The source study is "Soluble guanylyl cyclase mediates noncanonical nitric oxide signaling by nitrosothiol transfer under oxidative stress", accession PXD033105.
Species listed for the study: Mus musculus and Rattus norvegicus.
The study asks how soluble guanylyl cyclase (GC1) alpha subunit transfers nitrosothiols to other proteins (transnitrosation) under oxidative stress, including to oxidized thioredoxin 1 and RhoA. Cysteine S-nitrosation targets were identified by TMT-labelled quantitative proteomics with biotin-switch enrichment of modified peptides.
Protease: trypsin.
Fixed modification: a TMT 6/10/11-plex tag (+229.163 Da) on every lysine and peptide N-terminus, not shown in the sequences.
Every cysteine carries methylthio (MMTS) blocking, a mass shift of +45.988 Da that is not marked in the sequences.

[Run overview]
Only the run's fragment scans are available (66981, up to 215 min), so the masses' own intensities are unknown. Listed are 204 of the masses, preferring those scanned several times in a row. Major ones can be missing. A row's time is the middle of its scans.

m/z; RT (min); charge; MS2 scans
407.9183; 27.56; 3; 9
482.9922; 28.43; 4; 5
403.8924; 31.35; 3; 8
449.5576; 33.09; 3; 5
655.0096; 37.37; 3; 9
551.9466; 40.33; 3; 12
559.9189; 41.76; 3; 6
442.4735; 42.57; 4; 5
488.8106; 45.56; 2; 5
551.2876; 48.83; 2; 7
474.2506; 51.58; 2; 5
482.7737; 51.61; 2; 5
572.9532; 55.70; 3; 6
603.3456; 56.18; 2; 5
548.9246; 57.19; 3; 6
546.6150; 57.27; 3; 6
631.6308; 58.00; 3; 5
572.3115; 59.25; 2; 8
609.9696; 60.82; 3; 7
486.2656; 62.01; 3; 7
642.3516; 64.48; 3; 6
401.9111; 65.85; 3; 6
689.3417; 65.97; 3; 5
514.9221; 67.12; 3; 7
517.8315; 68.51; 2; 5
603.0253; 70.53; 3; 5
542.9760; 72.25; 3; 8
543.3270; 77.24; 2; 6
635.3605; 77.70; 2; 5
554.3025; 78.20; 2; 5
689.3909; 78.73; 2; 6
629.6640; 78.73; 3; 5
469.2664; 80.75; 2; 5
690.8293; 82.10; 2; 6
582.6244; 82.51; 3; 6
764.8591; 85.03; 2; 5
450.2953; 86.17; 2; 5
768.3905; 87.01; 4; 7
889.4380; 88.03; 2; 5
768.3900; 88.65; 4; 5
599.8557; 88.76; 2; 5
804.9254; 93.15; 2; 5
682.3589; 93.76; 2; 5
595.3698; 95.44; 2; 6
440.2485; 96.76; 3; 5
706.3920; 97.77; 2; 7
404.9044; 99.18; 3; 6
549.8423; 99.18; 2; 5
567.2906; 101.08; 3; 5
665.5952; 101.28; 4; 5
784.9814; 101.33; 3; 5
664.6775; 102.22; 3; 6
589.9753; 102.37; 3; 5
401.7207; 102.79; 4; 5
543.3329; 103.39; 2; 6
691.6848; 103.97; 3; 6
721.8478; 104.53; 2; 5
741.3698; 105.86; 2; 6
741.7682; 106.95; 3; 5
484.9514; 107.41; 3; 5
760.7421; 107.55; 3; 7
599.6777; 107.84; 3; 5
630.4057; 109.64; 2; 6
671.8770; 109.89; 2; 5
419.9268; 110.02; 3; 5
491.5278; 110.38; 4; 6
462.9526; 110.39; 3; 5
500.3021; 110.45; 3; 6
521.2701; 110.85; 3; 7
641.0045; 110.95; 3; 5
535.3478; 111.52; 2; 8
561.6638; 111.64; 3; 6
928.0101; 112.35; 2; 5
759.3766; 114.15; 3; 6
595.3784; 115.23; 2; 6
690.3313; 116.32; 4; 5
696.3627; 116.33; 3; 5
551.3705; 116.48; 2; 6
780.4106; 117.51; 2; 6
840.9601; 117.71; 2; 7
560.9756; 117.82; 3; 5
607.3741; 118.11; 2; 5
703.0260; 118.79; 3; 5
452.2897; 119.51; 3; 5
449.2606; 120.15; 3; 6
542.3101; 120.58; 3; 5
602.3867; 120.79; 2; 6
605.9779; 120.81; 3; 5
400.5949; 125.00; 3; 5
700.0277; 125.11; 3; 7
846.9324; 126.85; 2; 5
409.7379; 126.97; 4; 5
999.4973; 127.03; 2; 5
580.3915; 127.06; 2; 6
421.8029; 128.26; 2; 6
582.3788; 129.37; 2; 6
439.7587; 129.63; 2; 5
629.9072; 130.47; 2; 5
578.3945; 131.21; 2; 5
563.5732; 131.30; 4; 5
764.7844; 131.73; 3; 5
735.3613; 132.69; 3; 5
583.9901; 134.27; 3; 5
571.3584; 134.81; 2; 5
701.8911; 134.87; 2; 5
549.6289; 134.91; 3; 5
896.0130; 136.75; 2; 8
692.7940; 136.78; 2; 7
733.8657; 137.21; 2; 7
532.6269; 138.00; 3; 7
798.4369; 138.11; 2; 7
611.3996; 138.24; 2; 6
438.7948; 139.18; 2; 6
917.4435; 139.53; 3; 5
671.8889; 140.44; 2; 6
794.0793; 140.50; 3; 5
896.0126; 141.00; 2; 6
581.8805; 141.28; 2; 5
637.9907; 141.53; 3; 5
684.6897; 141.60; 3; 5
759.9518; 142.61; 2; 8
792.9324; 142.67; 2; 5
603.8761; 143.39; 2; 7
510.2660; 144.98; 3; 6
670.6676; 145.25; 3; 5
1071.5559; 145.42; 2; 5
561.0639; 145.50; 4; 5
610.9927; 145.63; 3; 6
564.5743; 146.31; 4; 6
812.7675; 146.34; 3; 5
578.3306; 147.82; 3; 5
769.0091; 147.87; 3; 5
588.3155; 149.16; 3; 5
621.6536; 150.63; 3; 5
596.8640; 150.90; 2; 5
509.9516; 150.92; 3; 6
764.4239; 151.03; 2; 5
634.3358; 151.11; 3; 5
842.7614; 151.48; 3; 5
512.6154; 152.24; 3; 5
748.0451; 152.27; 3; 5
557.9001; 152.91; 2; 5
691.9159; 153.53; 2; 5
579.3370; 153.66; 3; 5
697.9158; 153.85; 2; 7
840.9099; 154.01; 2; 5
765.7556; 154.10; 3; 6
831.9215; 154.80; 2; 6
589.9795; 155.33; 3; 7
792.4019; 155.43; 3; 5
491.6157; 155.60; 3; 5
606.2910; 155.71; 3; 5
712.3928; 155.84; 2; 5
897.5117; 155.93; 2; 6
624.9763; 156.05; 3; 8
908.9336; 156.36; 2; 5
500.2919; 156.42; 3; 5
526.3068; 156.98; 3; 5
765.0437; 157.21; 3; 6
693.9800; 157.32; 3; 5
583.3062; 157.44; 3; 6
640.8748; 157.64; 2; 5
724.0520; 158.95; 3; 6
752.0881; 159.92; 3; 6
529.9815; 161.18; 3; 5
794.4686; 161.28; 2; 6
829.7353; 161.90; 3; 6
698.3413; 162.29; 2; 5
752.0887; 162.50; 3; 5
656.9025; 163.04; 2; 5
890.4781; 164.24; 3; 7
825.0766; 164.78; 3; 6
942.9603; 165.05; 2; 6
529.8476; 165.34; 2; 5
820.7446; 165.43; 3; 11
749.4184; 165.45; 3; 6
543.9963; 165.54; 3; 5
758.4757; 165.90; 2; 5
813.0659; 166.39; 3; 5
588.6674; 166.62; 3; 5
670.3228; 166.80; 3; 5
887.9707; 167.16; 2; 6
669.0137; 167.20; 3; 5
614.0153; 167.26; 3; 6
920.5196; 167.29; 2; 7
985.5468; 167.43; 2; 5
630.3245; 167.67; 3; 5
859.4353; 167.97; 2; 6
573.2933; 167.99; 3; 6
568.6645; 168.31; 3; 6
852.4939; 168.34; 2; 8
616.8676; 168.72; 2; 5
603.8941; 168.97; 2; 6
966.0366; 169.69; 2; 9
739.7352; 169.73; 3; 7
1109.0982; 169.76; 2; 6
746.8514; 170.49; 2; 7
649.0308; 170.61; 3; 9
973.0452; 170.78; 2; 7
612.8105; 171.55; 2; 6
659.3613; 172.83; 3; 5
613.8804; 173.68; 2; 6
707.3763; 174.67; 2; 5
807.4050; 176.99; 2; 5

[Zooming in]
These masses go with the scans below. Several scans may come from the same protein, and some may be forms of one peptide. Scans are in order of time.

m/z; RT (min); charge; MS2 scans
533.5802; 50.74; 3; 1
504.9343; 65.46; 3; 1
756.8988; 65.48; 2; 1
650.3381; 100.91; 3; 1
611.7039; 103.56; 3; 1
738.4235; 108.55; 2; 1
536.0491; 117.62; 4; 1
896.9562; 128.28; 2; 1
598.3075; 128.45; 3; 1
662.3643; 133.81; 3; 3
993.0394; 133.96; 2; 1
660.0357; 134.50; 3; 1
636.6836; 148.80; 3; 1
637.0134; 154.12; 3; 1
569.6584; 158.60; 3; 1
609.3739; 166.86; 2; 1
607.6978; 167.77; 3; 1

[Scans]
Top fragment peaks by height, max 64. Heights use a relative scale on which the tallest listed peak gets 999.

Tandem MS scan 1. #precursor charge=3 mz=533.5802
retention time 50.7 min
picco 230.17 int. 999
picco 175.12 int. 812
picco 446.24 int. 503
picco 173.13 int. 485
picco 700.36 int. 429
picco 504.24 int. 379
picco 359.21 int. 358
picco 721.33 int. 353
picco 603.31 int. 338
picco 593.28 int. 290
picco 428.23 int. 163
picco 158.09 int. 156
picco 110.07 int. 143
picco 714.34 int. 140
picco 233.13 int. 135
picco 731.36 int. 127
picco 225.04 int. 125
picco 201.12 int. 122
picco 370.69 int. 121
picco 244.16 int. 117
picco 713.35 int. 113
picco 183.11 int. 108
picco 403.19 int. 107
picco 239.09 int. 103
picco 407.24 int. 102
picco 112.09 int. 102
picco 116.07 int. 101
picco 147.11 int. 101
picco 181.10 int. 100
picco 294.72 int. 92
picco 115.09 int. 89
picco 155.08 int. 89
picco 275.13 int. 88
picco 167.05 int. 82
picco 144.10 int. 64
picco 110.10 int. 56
Ions assigned:
- 230.17: cleaved tag
- 175.12: y1
- 446.24: b2
- 504.24: y4
- 359.21: b1
- 721.33: b4
- 603.31: y5
- 593.28: b3
- 428.23: b2-H2O
- 158.09: y1-NH3
- 714.34: y6-NH3
- 731.36: y6
- 713.35: y6-H2O
- 112.09: imm(R-NH3)
Peptide candidates:
1) ESM[Oxidation]QM[Oxidation]QVEAER - confident

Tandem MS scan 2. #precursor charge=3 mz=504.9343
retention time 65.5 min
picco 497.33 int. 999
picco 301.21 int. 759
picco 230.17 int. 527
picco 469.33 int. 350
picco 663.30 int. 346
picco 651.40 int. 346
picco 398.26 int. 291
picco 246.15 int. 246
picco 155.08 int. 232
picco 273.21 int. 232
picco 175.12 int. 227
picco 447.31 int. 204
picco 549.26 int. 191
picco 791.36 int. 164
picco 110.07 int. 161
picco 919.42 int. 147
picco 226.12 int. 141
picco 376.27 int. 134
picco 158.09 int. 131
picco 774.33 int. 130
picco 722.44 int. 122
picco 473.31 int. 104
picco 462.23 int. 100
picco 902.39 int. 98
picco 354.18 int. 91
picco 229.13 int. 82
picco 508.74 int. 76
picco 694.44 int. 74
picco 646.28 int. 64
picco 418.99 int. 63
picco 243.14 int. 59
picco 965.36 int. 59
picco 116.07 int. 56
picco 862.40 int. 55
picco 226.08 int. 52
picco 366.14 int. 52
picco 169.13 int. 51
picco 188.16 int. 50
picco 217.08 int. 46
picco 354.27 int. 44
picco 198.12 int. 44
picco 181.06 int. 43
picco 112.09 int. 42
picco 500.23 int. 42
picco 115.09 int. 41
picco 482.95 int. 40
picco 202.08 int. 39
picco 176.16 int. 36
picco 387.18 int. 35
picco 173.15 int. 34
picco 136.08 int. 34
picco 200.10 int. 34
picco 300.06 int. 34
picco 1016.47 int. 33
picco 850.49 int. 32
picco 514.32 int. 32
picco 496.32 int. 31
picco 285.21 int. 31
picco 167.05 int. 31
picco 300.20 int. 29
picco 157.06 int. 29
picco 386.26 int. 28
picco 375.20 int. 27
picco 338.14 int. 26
Ions assigned:
- 497.33: b3
- 301.21: b1
- 230.17: cleaved tag
- 469.33: a3
- 663.30: y6
- 651.40: b5
- 398.26: b2
- 246.15: y2
- 155.08: int. PG
- 273.21: a1
- 175.12: y1
- 549.26: y5
- 791.36: y7
- 919.42: y9
- 226.12: int. PGA
- 158.09: y1-NH3
- 774.33: y7-NH3
- 722.44: b6
- 462.23: y4
- 902.39: y9-NH3
- 354.18: int. PGAQ
- 229.13: y2-NH3
- 508.74: y10++
- 694.44: a6
- 646.28: y6-NH3
- 862.40: y8
- 217.08: int. SE
- 112.09: imm(R-NH3)
- 500.23: y10-NH3++
- 202.08: int. NS
- 387.18: y7-H2O++
- 200.10: int. AQ
- 1016.47: y10
- 850.49: b7
- 375.20: y3
Peptide candidates:
1) APVPGAQNSSEAR - confident

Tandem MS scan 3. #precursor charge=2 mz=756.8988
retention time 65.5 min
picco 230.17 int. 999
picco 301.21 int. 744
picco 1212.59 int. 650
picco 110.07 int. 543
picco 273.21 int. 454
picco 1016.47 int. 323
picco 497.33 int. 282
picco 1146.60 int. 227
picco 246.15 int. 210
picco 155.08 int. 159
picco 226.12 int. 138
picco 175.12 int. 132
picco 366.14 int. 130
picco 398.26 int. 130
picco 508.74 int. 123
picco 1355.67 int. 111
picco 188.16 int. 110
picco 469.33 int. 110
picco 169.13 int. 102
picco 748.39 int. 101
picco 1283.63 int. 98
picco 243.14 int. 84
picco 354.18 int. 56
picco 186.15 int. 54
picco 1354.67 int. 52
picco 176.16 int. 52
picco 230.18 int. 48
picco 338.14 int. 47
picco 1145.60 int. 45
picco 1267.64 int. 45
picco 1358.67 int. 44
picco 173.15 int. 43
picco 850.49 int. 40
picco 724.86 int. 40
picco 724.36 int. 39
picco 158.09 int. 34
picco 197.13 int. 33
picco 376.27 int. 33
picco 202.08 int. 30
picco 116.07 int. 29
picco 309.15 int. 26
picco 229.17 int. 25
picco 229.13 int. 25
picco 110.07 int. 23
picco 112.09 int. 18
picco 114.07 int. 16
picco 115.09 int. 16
The same neutral mass as scan 2, at another charge and at about the same time. Shared peaks include scan 2's b1, b2, b3, b7, y1, y2, y10 and y10++.
Ions assigned:
- 230.17: cleaved tag
- 301.21: b1
- 1212.59: y12
- 273.21: a1
- 1016.47: y10
- 497.33: b3
- 246.15: y2
- 155.08: int. PG
- 226.12: int. PGA
- 175.12: y1
- 398.26: b2
- 508.74: y10++
- 469.33: a3
- 169.13: int. PV-CO
- 748.39: p-NH3++
- 354.18: int. PGAQ
- 1267.64: b11
- 850.49: b7
- 158.09: y1-NH3
- 197.13: int. PV
- 202.08: int. NS
- 229.13: y2-NH3
- 112.09: imm(R-NH3)
Peptide candidates:
1) APVPGAQNSSEAR - confident

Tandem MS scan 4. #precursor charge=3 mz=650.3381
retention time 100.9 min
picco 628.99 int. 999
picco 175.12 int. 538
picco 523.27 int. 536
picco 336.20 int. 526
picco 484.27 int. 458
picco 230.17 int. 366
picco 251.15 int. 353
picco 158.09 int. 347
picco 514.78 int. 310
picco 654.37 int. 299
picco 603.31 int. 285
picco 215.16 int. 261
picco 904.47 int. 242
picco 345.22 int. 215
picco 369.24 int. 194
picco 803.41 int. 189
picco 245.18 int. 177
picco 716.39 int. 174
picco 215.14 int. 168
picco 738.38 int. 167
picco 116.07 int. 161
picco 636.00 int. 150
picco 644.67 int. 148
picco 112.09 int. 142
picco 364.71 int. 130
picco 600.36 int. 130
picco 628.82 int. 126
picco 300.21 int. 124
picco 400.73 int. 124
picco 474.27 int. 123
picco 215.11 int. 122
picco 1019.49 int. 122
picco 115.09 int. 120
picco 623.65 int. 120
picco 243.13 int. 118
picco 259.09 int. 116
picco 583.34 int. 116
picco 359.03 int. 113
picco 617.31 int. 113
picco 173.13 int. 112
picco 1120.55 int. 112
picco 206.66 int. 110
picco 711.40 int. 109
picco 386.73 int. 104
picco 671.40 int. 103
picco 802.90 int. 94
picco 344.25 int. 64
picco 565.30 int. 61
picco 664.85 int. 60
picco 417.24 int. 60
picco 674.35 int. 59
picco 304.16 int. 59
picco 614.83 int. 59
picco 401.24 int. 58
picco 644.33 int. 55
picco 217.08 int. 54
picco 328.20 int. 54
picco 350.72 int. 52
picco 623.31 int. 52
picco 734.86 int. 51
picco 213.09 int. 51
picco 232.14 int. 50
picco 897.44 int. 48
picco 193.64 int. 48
Ions assigned:
- 175.12: y1
- 523.27: b7++
- 484.27: b2-NH3
- 230.17: cleaved tag
- 251.15: b2++
- 158.09: y1-NH3
- 603.31: y5
- 904.47: y8
- 345.22: y3
- 803.41: y7
- 716.39: y6
- 215.14: int. IE-CO
- 738.38: b11++
- 644.67: p-NH3+++
- 112.09: imm(R-NH3)
- 364.71: b4++
- 600.36: b3
- 474.27: y4
- 215.11: y2-NH3
- 1019.49: y9
- 243.13: int. IE
- 259.09: int. EE
- 583.34: b3-NH3
- 617.31: b9++
- 1120.55: y10
- 711.40: b4-NH3
- 802.90: b12++
- 664.85: b10-H2O++
- 644.33: p-H2O+++
- 217.08: int. TD
- 328.20: y3-NH3
- 232.14: y2
- 193.64: b1++
Peptide candidates:
1) RDVQTTDTSIEELGR - confident

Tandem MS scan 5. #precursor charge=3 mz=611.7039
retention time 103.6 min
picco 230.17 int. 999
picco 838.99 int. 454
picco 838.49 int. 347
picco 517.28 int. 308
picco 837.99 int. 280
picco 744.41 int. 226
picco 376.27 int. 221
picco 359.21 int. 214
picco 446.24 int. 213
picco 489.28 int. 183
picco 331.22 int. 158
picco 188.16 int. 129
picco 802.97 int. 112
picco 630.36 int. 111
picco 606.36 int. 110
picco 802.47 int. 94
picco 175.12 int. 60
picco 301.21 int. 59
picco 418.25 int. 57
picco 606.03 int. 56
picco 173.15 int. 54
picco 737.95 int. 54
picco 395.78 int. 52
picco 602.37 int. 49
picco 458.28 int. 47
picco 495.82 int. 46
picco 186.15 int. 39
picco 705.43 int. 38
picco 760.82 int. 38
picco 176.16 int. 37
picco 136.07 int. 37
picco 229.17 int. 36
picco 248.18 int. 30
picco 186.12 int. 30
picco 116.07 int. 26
Ions assigned:
- 230.17: cleaved tag
- 517.28: b3
- 744.41: b5
- 376.27: y1
- 359.21: b1
- 446.24: b2
- 489.28: a3
- 331.22: a1
- 630.36: b4
- 606.36: p-NH3+++ 13C
- 418.25: a2
- 606.03: p-NH3+++
- 737.95: y10++
- 395.78: y3++
- 602.37: y7++
- 495.82: y5++
Peptide candidates:
1) ESAINVAEGKK - confident

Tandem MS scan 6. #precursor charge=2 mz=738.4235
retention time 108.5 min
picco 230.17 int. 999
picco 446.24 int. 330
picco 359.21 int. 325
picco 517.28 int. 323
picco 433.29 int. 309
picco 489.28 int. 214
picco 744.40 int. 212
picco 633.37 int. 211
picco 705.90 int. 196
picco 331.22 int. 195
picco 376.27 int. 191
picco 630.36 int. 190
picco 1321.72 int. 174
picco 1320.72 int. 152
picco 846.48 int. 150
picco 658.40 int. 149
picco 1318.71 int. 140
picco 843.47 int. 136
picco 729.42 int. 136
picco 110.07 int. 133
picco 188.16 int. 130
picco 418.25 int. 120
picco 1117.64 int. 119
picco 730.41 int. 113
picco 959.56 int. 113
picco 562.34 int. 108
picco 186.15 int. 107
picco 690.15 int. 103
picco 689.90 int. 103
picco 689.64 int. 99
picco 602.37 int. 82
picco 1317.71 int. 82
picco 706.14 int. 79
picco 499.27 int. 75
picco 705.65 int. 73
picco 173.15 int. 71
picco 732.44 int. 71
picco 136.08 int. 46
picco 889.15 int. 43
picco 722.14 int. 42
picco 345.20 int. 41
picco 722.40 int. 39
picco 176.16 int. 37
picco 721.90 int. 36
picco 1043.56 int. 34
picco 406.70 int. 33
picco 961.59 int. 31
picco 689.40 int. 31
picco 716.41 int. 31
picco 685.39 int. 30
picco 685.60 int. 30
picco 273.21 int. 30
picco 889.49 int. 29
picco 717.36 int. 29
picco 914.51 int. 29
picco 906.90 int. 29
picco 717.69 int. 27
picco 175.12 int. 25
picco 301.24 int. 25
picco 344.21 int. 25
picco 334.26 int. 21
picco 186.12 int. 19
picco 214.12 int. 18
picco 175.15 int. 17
Against scan 5, this peptide measures about 357.26 Da lighter. The peaks in common include scan 5's b1, b2, b3, b4, b5 and y1.
Ions assigned:
- 230.17: cleaved tag
- 446.24: b2
- 359.21: b1
- 517.28: b3
- 433.29: y2
- 489.28: a3
- 744.40: b5
- 633.37: y4
- 331.22: a1
- 376.27: y1
- 630.36: b4
- 846.48: y6
- 843.47: b6
- 729.42: p-H2O++
- 418.25: a2
- 1117.64: y9
- 959.56: y7
- 562.34: y3
- 602.37: a4
- 499.27: b3-H2O
- 732.44: y5
- 1043.56: b8
- 716.41: a5
- 914.51: b7
- 186.12: int. NV-CO
- 214.12: int. NV
Peptide candidates:
1) ESAINVAEGK - confident

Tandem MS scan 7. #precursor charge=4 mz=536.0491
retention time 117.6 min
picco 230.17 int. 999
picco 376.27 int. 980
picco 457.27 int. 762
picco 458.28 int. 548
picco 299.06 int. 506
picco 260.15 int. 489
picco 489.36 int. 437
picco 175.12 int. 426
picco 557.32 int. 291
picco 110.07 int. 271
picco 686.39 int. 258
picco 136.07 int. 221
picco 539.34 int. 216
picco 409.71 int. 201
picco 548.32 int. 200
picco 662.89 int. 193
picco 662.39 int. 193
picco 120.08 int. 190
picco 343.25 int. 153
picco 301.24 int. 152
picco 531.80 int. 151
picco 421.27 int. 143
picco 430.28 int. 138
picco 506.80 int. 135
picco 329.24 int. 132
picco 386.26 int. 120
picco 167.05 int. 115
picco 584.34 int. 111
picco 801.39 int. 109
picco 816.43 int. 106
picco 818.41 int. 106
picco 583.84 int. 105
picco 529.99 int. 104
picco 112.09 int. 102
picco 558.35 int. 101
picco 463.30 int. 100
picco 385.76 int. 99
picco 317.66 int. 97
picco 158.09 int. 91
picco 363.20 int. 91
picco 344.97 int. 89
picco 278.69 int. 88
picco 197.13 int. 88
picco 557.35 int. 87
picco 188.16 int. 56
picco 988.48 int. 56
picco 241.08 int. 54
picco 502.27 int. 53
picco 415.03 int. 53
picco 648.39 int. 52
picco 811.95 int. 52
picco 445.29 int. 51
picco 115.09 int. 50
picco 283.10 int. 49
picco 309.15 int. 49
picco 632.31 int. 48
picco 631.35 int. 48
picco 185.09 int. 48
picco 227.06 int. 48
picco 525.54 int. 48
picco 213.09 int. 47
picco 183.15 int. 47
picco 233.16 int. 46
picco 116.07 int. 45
Ions assigned:
- 230.17: cleaved tag
- 457.27: b6++
- 260.15: y4++
- 175.12: y1
- 557.32: b8++
- 409.71: y7++
- 548.32: b8-H2O++
- 662.89: b10++ 13C
- 662.39: b10++
- 343.25: b1
- 531.80: p-NH3++++
- 506.80: b7++
- 818.41: y7
- 112.09: imm(R-NH3)
- 317.66: y5++
- 158.09: y1-NH3
- 278.69: b3++
- 502.27: y4-NH3
- 811.95: b13++
- 309.15: y5-NH3++
Peptide candidates:
1) IGRIEDVTPIPSDSTRR - confident

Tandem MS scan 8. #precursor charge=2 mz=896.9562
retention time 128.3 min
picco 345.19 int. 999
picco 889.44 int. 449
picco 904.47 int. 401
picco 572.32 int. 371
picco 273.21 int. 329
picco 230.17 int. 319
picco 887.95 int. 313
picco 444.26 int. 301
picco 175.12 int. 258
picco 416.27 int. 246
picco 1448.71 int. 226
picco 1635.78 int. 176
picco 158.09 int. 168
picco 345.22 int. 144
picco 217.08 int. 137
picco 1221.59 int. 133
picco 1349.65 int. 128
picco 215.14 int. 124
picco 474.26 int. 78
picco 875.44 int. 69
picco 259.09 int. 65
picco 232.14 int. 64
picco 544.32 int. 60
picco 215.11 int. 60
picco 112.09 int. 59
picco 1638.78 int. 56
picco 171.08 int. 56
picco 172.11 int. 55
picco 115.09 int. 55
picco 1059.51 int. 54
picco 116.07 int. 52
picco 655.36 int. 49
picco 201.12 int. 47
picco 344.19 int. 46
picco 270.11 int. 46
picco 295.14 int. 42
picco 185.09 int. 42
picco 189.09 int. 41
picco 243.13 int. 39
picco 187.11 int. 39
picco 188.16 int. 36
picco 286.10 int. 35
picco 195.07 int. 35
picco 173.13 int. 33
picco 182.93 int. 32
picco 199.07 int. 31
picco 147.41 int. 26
Against scan 4, this peptide measures about 156.09 Da lighter. Shared peaks include that scan's y1, y2, y3, y4 and y8. Moved by the same mass: that scan's b3 to 444.26 (b2 here).
Ions assigned:
- 345.19: b1
- 889.44: b6
- 904.47: y8
- 572.32: b3
- 230.17: cleaved tag
- 887.95: p-H2O++
- 444.26: b2
- 175.12: y1
- 416.27: a2
- 158.09: y1-NH3
- 345.22: y3
- 217.08: int. TD
- 1221.59: y11
- 1349.65: y12
- 215.14: int. IE-CO
- 474.26: y4
- 259.09: int. EE
- 232.14: y2
- 544.32: a3
- 215.11: y2-NH3
- 112.09: imm(R-NH3)
- 171.08: int. TS-H2O
- 1059.51: b8-H2O
- 655.36: b4-H2O
- 201.12: int. SI
- 189.09: int. TS
- 243.13: int. IE
- 173.13: int. SI-CO
- 199.07: int. TD-H2O
Peptide candidates:
1) DVQTTDTSIEELGR - confident

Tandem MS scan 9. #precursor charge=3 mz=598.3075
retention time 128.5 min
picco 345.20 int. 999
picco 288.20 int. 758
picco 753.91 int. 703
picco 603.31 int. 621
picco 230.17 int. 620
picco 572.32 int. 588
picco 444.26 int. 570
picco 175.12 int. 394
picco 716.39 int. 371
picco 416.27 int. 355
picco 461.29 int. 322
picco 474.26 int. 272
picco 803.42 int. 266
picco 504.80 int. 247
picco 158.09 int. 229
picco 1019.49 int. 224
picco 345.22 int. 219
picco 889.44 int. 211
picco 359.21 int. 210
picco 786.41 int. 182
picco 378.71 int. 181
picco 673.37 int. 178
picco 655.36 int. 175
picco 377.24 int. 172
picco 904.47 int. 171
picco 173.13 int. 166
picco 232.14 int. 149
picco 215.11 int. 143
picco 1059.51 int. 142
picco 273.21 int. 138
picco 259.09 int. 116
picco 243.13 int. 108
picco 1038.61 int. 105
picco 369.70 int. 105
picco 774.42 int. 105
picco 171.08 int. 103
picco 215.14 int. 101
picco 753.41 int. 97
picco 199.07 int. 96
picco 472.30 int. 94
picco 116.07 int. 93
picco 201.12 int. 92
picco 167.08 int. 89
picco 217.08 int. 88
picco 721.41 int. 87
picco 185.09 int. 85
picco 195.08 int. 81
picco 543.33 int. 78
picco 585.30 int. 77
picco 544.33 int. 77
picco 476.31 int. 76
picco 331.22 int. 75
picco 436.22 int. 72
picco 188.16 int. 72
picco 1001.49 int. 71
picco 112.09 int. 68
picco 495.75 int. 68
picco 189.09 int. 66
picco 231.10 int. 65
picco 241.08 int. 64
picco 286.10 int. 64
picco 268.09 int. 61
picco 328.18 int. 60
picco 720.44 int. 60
Same neutral mass as scan 8, at another charge and at about the same time. Shared peaks include that scan's b2, b3, b6, y1, y2, y3, y4 and y8.
Ions assigned:
- 345.20: b1
- 603.31: y5
- 230.17: cleaved tag
- 572.32: b3
- 444.26: b2
- 175.12: y1
- 716.39: y6
- 416.27: a2
- 474.26: y4
- 803.42: y7
- 158.09: y1-NH3
- 1019.49: y9
- 345.22: y3
- 889.44: b6
- 673.37: b4
- 655.36: b4-H2O
- 904.47: y8
- 173.13: int. SI-CO
- 232.14: y2
- 215.11: y2-NH3
- 1059.51: b8-H2O
- 259.09: int. EE
- 243.13: int. IE
- 774.42: b5
- 171.08: int. TS-H2O
- 215.14: int. IE-CO
- 199.07: int. TD-H2O
- 201.12: int. SI
- 217.08: int. TD
- 585.30: y5-H2O
- 544.33: a3
- 1001.49: y9-H2O
- 112.09: imm(R-NH3)
- 189.09: int. TS
- 231.10: int. EE-CO
- 241.08: int. EE-H2O
Peptide candidates:
1) DVQTTDTSIEELGR - confident

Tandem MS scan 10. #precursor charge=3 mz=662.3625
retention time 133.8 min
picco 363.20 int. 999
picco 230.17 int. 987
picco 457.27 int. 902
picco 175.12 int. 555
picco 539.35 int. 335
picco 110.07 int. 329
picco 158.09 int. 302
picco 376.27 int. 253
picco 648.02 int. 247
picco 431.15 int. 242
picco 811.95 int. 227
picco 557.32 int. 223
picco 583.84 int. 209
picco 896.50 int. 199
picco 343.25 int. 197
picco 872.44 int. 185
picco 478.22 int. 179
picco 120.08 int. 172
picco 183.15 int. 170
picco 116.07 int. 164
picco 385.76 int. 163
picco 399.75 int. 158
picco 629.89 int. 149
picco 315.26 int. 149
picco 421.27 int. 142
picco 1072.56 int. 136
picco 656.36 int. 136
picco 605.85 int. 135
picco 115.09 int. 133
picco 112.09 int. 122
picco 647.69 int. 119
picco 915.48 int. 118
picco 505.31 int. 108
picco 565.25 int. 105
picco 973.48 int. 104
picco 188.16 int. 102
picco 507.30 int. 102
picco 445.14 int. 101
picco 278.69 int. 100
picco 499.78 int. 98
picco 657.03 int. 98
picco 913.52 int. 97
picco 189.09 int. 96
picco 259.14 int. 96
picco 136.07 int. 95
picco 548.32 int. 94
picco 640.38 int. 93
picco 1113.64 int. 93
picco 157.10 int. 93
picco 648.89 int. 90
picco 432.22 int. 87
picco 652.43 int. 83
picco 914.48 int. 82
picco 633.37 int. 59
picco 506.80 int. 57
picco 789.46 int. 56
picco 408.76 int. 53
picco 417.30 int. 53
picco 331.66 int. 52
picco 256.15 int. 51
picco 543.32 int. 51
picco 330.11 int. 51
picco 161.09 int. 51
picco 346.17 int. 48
Relative to scan 7, this peptide measures about 156.10 Da lighter. Recurring here: that scan's b1, b3++, b6++, b7++, b8++, b13++ and y1. Moved by the same mass, divided by the ion's charge: scan 7's y7++ to 331.66 (y6++ here).
Ions assigned:
- 363.20: y3
- 230.17: cleaved tag
- 457.27: b6++
- 175.12: y1
- 539.35: b3-NH3
- 158.09: y1-NH3
- 811.95: b13++
- 557.32: b8++
- 896.50: b6-NH3
- 343.25: b1
- 872.44: y8
- 478.22: y4
- 399.75: b5++
- 315.26: a1
- 1072.56: y10
- 656.36: p-H2O+++
- 605.85: b9++
- 112.09: imm(R-NH3)
- 565.25: y5
- 973.48: y9
- 278.69: b3++
- 913.52: b6
- 189.09: int. ST
- 259.14: y2-NH3
- 548.32: b8-H2O++
- 1113.64: b8
- 652.43: b4-NH3
- 506.80: b7++
- 331.66: y6++
- 161.09: int. ST-CO
- 346.17: y3-NH3
Peptide candidates:
1) IGRIEDVTPIPSDSTR - confident

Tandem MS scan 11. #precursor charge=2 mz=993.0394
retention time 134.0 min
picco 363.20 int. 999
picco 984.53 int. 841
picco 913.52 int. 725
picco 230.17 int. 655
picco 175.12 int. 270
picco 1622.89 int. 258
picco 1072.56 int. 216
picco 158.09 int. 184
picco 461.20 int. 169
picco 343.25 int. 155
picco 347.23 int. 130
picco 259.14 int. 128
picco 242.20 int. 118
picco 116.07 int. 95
The same neutral mass as scan 10, at another charge and at about the same time. The peaks in common include scan 10's b1, b6, y1, y3 and y10.
Ions assigned:
- 363.20: y3
- 984.53: p-NH3++
- 913.52: b6
- 230.17: cleaved tag
- 175.12: y1
- 1622.89: b13
- 1072.56: y10
- 158.09: y1-NH3
- 461.20: y4-NH3
- 343.25: b1
- 259.14: y2-NH3
Peptide candidates:
1) IGRIEDVTPIPSDSTR - probable

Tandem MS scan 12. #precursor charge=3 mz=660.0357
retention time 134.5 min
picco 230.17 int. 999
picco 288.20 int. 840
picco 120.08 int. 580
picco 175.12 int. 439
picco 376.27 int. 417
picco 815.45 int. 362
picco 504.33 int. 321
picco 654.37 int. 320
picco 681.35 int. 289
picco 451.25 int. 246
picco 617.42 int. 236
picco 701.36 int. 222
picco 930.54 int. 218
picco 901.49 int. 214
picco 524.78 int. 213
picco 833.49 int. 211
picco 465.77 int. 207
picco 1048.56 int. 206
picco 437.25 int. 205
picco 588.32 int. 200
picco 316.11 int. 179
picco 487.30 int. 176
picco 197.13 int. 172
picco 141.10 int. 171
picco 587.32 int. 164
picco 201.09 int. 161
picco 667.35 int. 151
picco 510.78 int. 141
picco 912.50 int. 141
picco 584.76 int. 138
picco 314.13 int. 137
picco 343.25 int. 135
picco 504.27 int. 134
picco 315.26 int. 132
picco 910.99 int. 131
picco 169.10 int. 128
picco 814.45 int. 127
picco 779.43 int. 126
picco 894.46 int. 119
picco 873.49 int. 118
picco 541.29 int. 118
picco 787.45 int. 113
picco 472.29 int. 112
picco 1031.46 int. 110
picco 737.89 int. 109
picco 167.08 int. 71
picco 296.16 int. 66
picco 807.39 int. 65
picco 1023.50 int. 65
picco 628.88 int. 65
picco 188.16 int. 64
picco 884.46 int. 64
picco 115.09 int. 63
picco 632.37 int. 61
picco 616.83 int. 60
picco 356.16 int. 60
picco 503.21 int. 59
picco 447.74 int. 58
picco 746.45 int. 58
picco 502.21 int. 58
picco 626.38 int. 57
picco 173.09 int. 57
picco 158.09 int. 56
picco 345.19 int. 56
Ions assigned:
- 230.17: cleaved tag
- 120.08: imm(F)
- 376.27: y1
- 504.33: y2
- 681.35: b10++
- 451.25: b6++
- 617.42: y3
- 930.54: y6
- 901.49: b6
- 524.78: b7++
- 833.49: y5
- 465.77: y6++
- 1048.56: b7
- 487.30: y2-NH3
- 314.13: int. PSE
- 873.49: a6
- 541.29: b3-NH3
- 737.89: b11++
- 884.46: b6-NH3
- 616.83: b9++
- 746.45: y4
- 345.19: b1
Peptide candidates:
1) DRGLTEFPSELQK - confident

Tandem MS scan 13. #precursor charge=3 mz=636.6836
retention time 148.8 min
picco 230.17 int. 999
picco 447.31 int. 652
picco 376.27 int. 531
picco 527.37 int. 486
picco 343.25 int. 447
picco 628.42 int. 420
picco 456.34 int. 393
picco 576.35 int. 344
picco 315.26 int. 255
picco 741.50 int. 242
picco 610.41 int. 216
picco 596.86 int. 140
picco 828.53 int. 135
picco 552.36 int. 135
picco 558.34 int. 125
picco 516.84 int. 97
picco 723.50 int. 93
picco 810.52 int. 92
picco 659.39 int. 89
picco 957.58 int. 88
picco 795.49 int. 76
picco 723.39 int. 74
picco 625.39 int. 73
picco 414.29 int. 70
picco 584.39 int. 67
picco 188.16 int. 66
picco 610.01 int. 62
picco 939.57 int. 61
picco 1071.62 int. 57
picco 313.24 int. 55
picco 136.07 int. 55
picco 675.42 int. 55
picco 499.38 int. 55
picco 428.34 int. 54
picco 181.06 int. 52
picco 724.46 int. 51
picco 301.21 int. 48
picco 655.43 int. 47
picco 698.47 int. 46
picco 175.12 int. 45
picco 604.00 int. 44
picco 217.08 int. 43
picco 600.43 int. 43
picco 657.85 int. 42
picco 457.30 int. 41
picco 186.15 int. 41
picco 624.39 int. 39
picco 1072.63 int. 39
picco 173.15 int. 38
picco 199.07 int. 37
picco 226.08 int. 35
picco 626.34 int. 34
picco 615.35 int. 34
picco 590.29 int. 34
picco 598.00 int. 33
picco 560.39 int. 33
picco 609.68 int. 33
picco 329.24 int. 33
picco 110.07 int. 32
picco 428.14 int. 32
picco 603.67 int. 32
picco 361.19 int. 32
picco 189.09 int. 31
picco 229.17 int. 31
Ions assigned:
- 230.17: cleaved tag
- 447.31: y2
- 376.27: y1
- 527.37: b3
- 343.25: b1
- 628.42: b4
- 456.34: b2
- 576.35: y3
- 315.26: a1
- 741.50: b5
- 610.41: b4-H2O
- 828.53: b6
- 558.34: y3-H2O
- 723.50: b5-H2O
- 810.52: b6-H2O
- 659.39: y4-CH4SO
- 957.58: b7
- 939.57: b7-H2O
- 1071.62: b8
- 499.38: a3
- 428.34: a2
- 217.08: int. SE
- 600.43: a4
- 199.07: int. SE-H2O
- 615.35: p-CH4SO+++
- 189.09: int. SE-CO
Peptide candidates:
1) ILATLSENNM[Oxidation]EAK - confident

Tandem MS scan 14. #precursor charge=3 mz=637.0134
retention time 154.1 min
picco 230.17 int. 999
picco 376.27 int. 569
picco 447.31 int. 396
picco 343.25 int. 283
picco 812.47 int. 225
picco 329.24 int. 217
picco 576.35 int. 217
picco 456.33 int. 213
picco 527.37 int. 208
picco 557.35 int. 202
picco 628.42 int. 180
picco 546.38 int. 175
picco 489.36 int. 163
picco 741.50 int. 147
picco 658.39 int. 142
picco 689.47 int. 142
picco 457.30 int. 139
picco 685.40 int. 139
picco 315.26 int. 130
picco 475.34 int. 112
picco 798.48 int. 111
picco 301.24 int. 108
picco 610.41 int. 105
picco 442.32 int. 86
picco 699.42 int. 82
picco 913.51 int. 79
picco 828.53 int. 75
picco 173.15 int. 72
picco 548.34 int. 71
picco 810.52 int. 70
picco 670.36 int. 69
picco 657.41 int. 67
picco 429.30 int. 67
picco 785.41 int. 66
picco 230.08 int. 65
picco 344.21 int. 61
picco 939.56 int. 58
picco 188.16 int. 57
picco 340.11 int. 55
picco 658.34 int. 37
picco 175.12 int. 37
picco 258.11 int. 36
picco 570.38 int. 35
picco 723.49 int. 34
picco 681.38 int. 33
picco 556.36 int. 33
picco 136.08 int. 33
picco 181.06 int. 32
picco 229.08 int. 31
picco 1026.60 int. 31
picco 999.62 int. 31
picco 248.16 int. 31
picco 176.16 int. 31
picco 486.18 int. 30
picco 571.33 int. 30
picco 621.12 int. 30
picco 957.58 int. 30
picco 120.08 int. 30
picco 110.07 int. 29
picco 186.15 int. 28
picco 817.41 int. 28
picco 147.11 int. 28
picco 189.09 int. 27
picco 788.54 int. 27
Compared with scan 13, the neutral mass is about 0.99 Da heavier. The peaks in common include scan 13's b3, b4, b5, b6, b7, y1, y2 and y3.
Ions assigned:
- 230.17: cleaved tag
- 376.27: y1
- 447.31: y2
- 343.25: b1
- 576.35: y3
- 456.33: b2
- 527.37: b3
- 628.42: b4
- 741.50: b5
- 315.26: a1
- 610.41: b4-H2O
- 828.53: b6
- 810.52: b6-H2O
- 429.30: y2-H2O
- 939.56: b7-H2O
- 723.49: b5-H2O
- 957.58: b7
Peptide candidates:
1) ILATLSEN[Deamidated]NM[Oxidation]EAK - possible
2) ILATLSENN[Deamidated]M[Oxidation]EAK - possible

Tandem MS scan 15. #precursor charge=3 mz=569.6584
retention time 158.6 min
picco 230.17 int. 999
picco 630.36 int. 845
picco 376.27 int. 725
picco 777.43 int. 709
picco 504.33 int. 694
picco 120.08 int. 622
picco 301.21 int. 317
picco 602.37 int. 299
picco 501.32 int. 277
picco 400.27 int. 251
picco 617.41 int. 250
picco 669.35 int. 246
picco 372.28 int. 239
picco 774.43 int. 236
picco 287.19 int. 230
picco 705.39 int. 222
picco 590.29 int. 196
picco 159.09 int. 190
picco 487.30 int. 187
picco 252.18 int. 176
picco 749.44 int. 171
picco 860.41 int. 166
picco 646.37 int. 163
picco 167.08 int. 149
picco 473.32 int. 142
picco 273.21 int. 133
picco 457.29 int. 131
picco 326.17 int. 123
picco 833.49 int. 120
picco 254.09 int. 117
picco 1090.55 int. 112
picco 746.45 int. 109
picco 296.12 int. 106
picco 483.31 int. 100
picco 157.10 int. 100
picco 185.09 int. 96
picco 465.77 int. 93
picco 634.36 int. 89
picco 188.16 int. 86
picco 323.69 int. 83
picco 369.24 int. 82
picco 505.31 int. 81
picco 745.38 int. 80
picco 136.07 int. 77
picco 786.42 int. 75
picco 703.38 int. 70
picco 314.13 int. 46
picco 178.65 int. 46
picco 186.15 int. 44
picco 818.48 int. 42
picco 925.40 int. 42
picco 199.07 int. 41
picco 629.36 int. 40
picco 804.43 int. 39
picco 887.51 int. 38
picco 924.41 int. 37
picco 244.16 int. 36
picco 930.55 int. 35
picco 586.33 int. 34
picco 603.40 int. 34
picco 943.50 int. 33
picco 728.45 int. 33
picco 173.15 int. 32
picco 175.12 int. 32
Relative to scan 12, the neutral mass is about 271.13 Da lighter. Shared peaks include that scan's y1, y2, y3, y4, y5, y6 and y6++. Moved by the same mass: that scan's b6 to 630.36 (b4 here), b7 to 777.43 (b5 here).
Ions assigned:
- 230.17: cleaved tag
- 630.36: b4
- 376.27: y1
- 777.43: b5
- 504.33: y2
- 120.08: imm(F)
- 602.37: a4
- 501.32: b3
- 400.27: b2
- 617.41: y3
- 372.28: a2
- 287.19: b1
- 487.30: y2-NH3
- 749.44: a5
- 167.08: int. PS-H2O
- 473.32: a3
- 833.49: y5
- 1090.55: b8
- 746.45: y4
- 296.12: int. PSE-H2O
- 483.31: b3-H2O
- 157.10: int. PS-CO
- 185.09: int. PS
- 465.77: y6++
- 314.13: int. PSE
- 244.16: y2-NH3++
- 930.55: y6
- 943.50: b7-H2O
- 728.45: y4-H2O
Peptide candidates:
1) GLTEFPSELQK - confident

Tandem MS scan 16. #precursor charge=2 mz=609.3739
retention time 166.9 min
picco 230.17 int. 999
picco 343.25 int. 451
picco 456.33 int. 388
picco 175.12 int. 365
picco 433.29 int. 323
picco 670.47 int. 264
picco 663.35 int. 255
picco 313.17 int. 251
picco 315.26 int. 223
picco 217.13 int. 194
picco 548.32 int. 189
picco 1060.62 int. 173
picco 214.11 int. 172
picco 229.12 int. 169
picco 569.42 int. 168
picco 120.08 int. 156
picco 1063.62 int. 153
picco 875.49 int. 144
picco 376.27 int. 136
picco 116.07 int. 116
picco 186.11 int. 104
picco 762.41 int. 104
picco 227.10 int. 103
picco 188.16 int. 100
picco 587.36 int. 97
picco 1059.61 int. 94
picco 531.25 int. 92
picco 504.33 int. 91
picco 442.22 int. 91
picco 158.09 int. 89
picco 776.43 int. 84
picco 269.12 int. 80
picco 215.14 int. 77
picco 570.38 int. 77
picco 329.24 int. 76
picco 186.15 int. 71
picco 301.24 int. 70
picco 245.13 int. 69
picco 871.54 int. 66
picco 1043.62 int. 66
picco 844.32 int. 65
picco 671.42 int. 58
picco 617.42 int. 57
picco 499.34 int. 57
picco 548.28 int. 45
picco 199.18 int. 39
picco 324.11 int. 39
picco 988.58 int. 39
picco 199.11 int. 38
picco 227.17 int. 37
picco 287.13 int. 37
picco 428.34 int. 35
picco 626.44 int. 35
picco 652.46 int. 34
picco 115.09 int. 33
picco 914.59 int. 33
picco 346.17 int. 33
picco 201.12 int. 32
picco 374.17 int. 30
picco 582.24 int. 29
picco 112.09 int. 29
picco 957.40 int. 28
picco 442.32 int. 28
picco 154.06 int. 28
Ions assigned:
- 230.17: cleaved tag
- 343.25: b1
- 456.33: b2
- 175.12: y1
- 670.47: b4
- 315.26: a1
- 569.42: b3
- 120.08: imm(F)
- 875.49: y7
- 762.41: y6
- 531.25: y4-NH3
- 158.09: y1-NH3
- 1043.62: b7
- 548.28: y4
- 287.13: y2-NH3
- 428.34: a2
- 652.46: b4-H2O
- 914.59: b6
- 346.17: int. TPF
- 374.17: int. PFE
- 112.09: imm(R-NH3)
Peptide candidates:
1) LILTPFER - confident

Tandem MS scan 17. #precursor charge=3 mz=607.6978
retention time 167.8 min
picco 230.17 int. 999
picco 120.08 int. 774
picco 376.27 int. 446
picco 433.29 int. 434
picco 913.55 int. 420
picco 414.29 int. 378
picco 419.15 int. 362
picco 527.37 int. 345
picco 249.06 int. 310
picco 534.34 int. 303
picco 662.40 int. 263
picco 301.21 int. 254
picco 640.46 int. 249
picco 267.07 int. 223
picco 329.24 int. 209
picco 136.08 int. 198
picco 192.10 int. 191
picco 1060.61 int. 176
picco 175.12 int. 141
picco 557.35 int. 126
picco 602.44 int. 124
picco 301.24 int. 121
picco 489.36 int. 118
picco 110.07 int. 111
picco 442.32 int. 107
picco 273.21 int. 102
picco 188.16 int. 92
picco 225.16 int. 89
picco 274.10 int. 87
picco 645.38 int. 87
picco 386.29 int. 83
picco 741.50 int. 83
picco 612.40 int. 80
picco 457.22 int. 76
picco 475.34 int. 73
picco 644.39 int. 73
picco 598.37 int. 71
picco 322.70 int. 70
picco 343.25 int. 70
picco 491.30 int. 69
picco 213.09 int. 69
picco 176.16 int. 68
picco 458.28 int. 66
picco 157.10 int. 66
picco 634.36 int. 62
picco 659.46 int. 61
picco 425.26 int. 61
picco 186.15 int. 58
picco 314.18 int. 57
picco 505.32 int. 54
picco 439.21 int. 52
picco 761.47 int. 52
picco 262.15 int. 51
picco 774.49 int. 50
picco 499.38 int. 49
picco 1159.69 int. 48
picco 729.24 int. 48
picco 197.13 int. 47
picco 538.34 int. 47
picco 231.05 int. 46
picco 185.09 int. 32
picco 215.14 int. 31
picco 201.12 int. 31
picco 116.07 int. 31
Ions assigned:
- 230.17: cleaved tag
- 120.08: imm(F)
- 376.27: y1
- 433.29: y2
- 913.55: b7
- 414.29: b2
- 527.37: b3
- 534.34: y3
- 662.40: y4
- 301.21: b1
- 640.46: b4
- 1060.61: b8
- 273.21: a1
- 274.10: int. TGD
- 645.38: y4-NH3
- 386.29: a2
- 741.50: b5
- 644.39: y4-H2O
- 322.70: y4-H2O++
- 761.47: y5
- 499.38: a3
- 1159.69: b9
- 197.13: int. LT-H2O
- 215.14: int. LT
Peptide candidates:
1) ALLLTGDFVQTGK - confident

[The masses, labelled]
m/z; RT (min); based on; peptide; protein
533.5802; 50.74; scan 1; ESM[Oxidation]QM[Oxidation]QVEAER; Stoml2
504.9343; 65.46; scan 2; APVPGAQNSSEAR; Stoml2
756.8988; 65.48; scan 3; APVPGAQNSSEAR; Stoml2
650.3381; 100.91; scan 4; RDVQTTDTSIEELGR; Stoml2
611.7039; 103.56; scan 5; ESAINVAEGKK; Stoml2
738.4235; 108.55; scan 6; ESAINVAEGK; Stoml2
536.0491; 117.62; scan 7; IGRIEDVTPIPSDSTRR; Rps14
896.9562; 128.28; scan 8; DVQTTDTSIEELGR; Stoml2
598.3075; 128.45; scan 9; DVQTTDTSIEELGR; Stoml2
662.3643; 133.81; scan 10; IGRIEDVTPIPSDSTR; Rps14
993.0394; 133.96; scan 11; IGRIEDVTPIPSDSTR; Rps14
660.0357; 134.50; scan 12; DRGLTEFPSELQK; Lrrc57
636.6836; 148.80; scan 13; ILATLSENNM[Oxidation]EAK; Mrpl46
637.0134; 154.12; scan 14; ILATLSEN[Deamidated]NM[Oxidation]EAK (uncertain); Mrpl46
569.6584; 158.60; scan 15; GLTEFPSELQK; Lrrc57
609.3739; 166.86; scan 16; LILTPFER; Lsg1
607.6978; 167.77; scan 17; ALLLTGDFVQTGK; Mrpl46

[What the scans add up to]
- Scans 1, 2, 3, 4, 5, 6, 8 and 9: 6 peptides of Stomatin-like protein 2, mitochondrial (Stoml2, Q4FZT0, Rattus norvegicus). These scans cover residues 188-198, 212-222 and 322-349 of its 353 residues.
- Scans 7, 10 and 11: 2 peptides of Small ribosomal subunit protein uS11 (Rps14, P13471, Rattus norvegicus). These scans cover residues 126-142 of its 151 residues.
- Scans 12 and 15: 2 peptides of Leucine-rich repeat-containing protein 57 (Lrrc57, Q5FVI3, Rattus norvegicus). These scans cover residues 23-35 of its 239 residues.
- Scans 13, 14 and 17: 2 peptides of Large ribosomal subunit protein mL46 (Mrpl46, Q5RK00, Rattus norvegicus). These scans cover residues 189-201 and 234-246 of its 277 residues.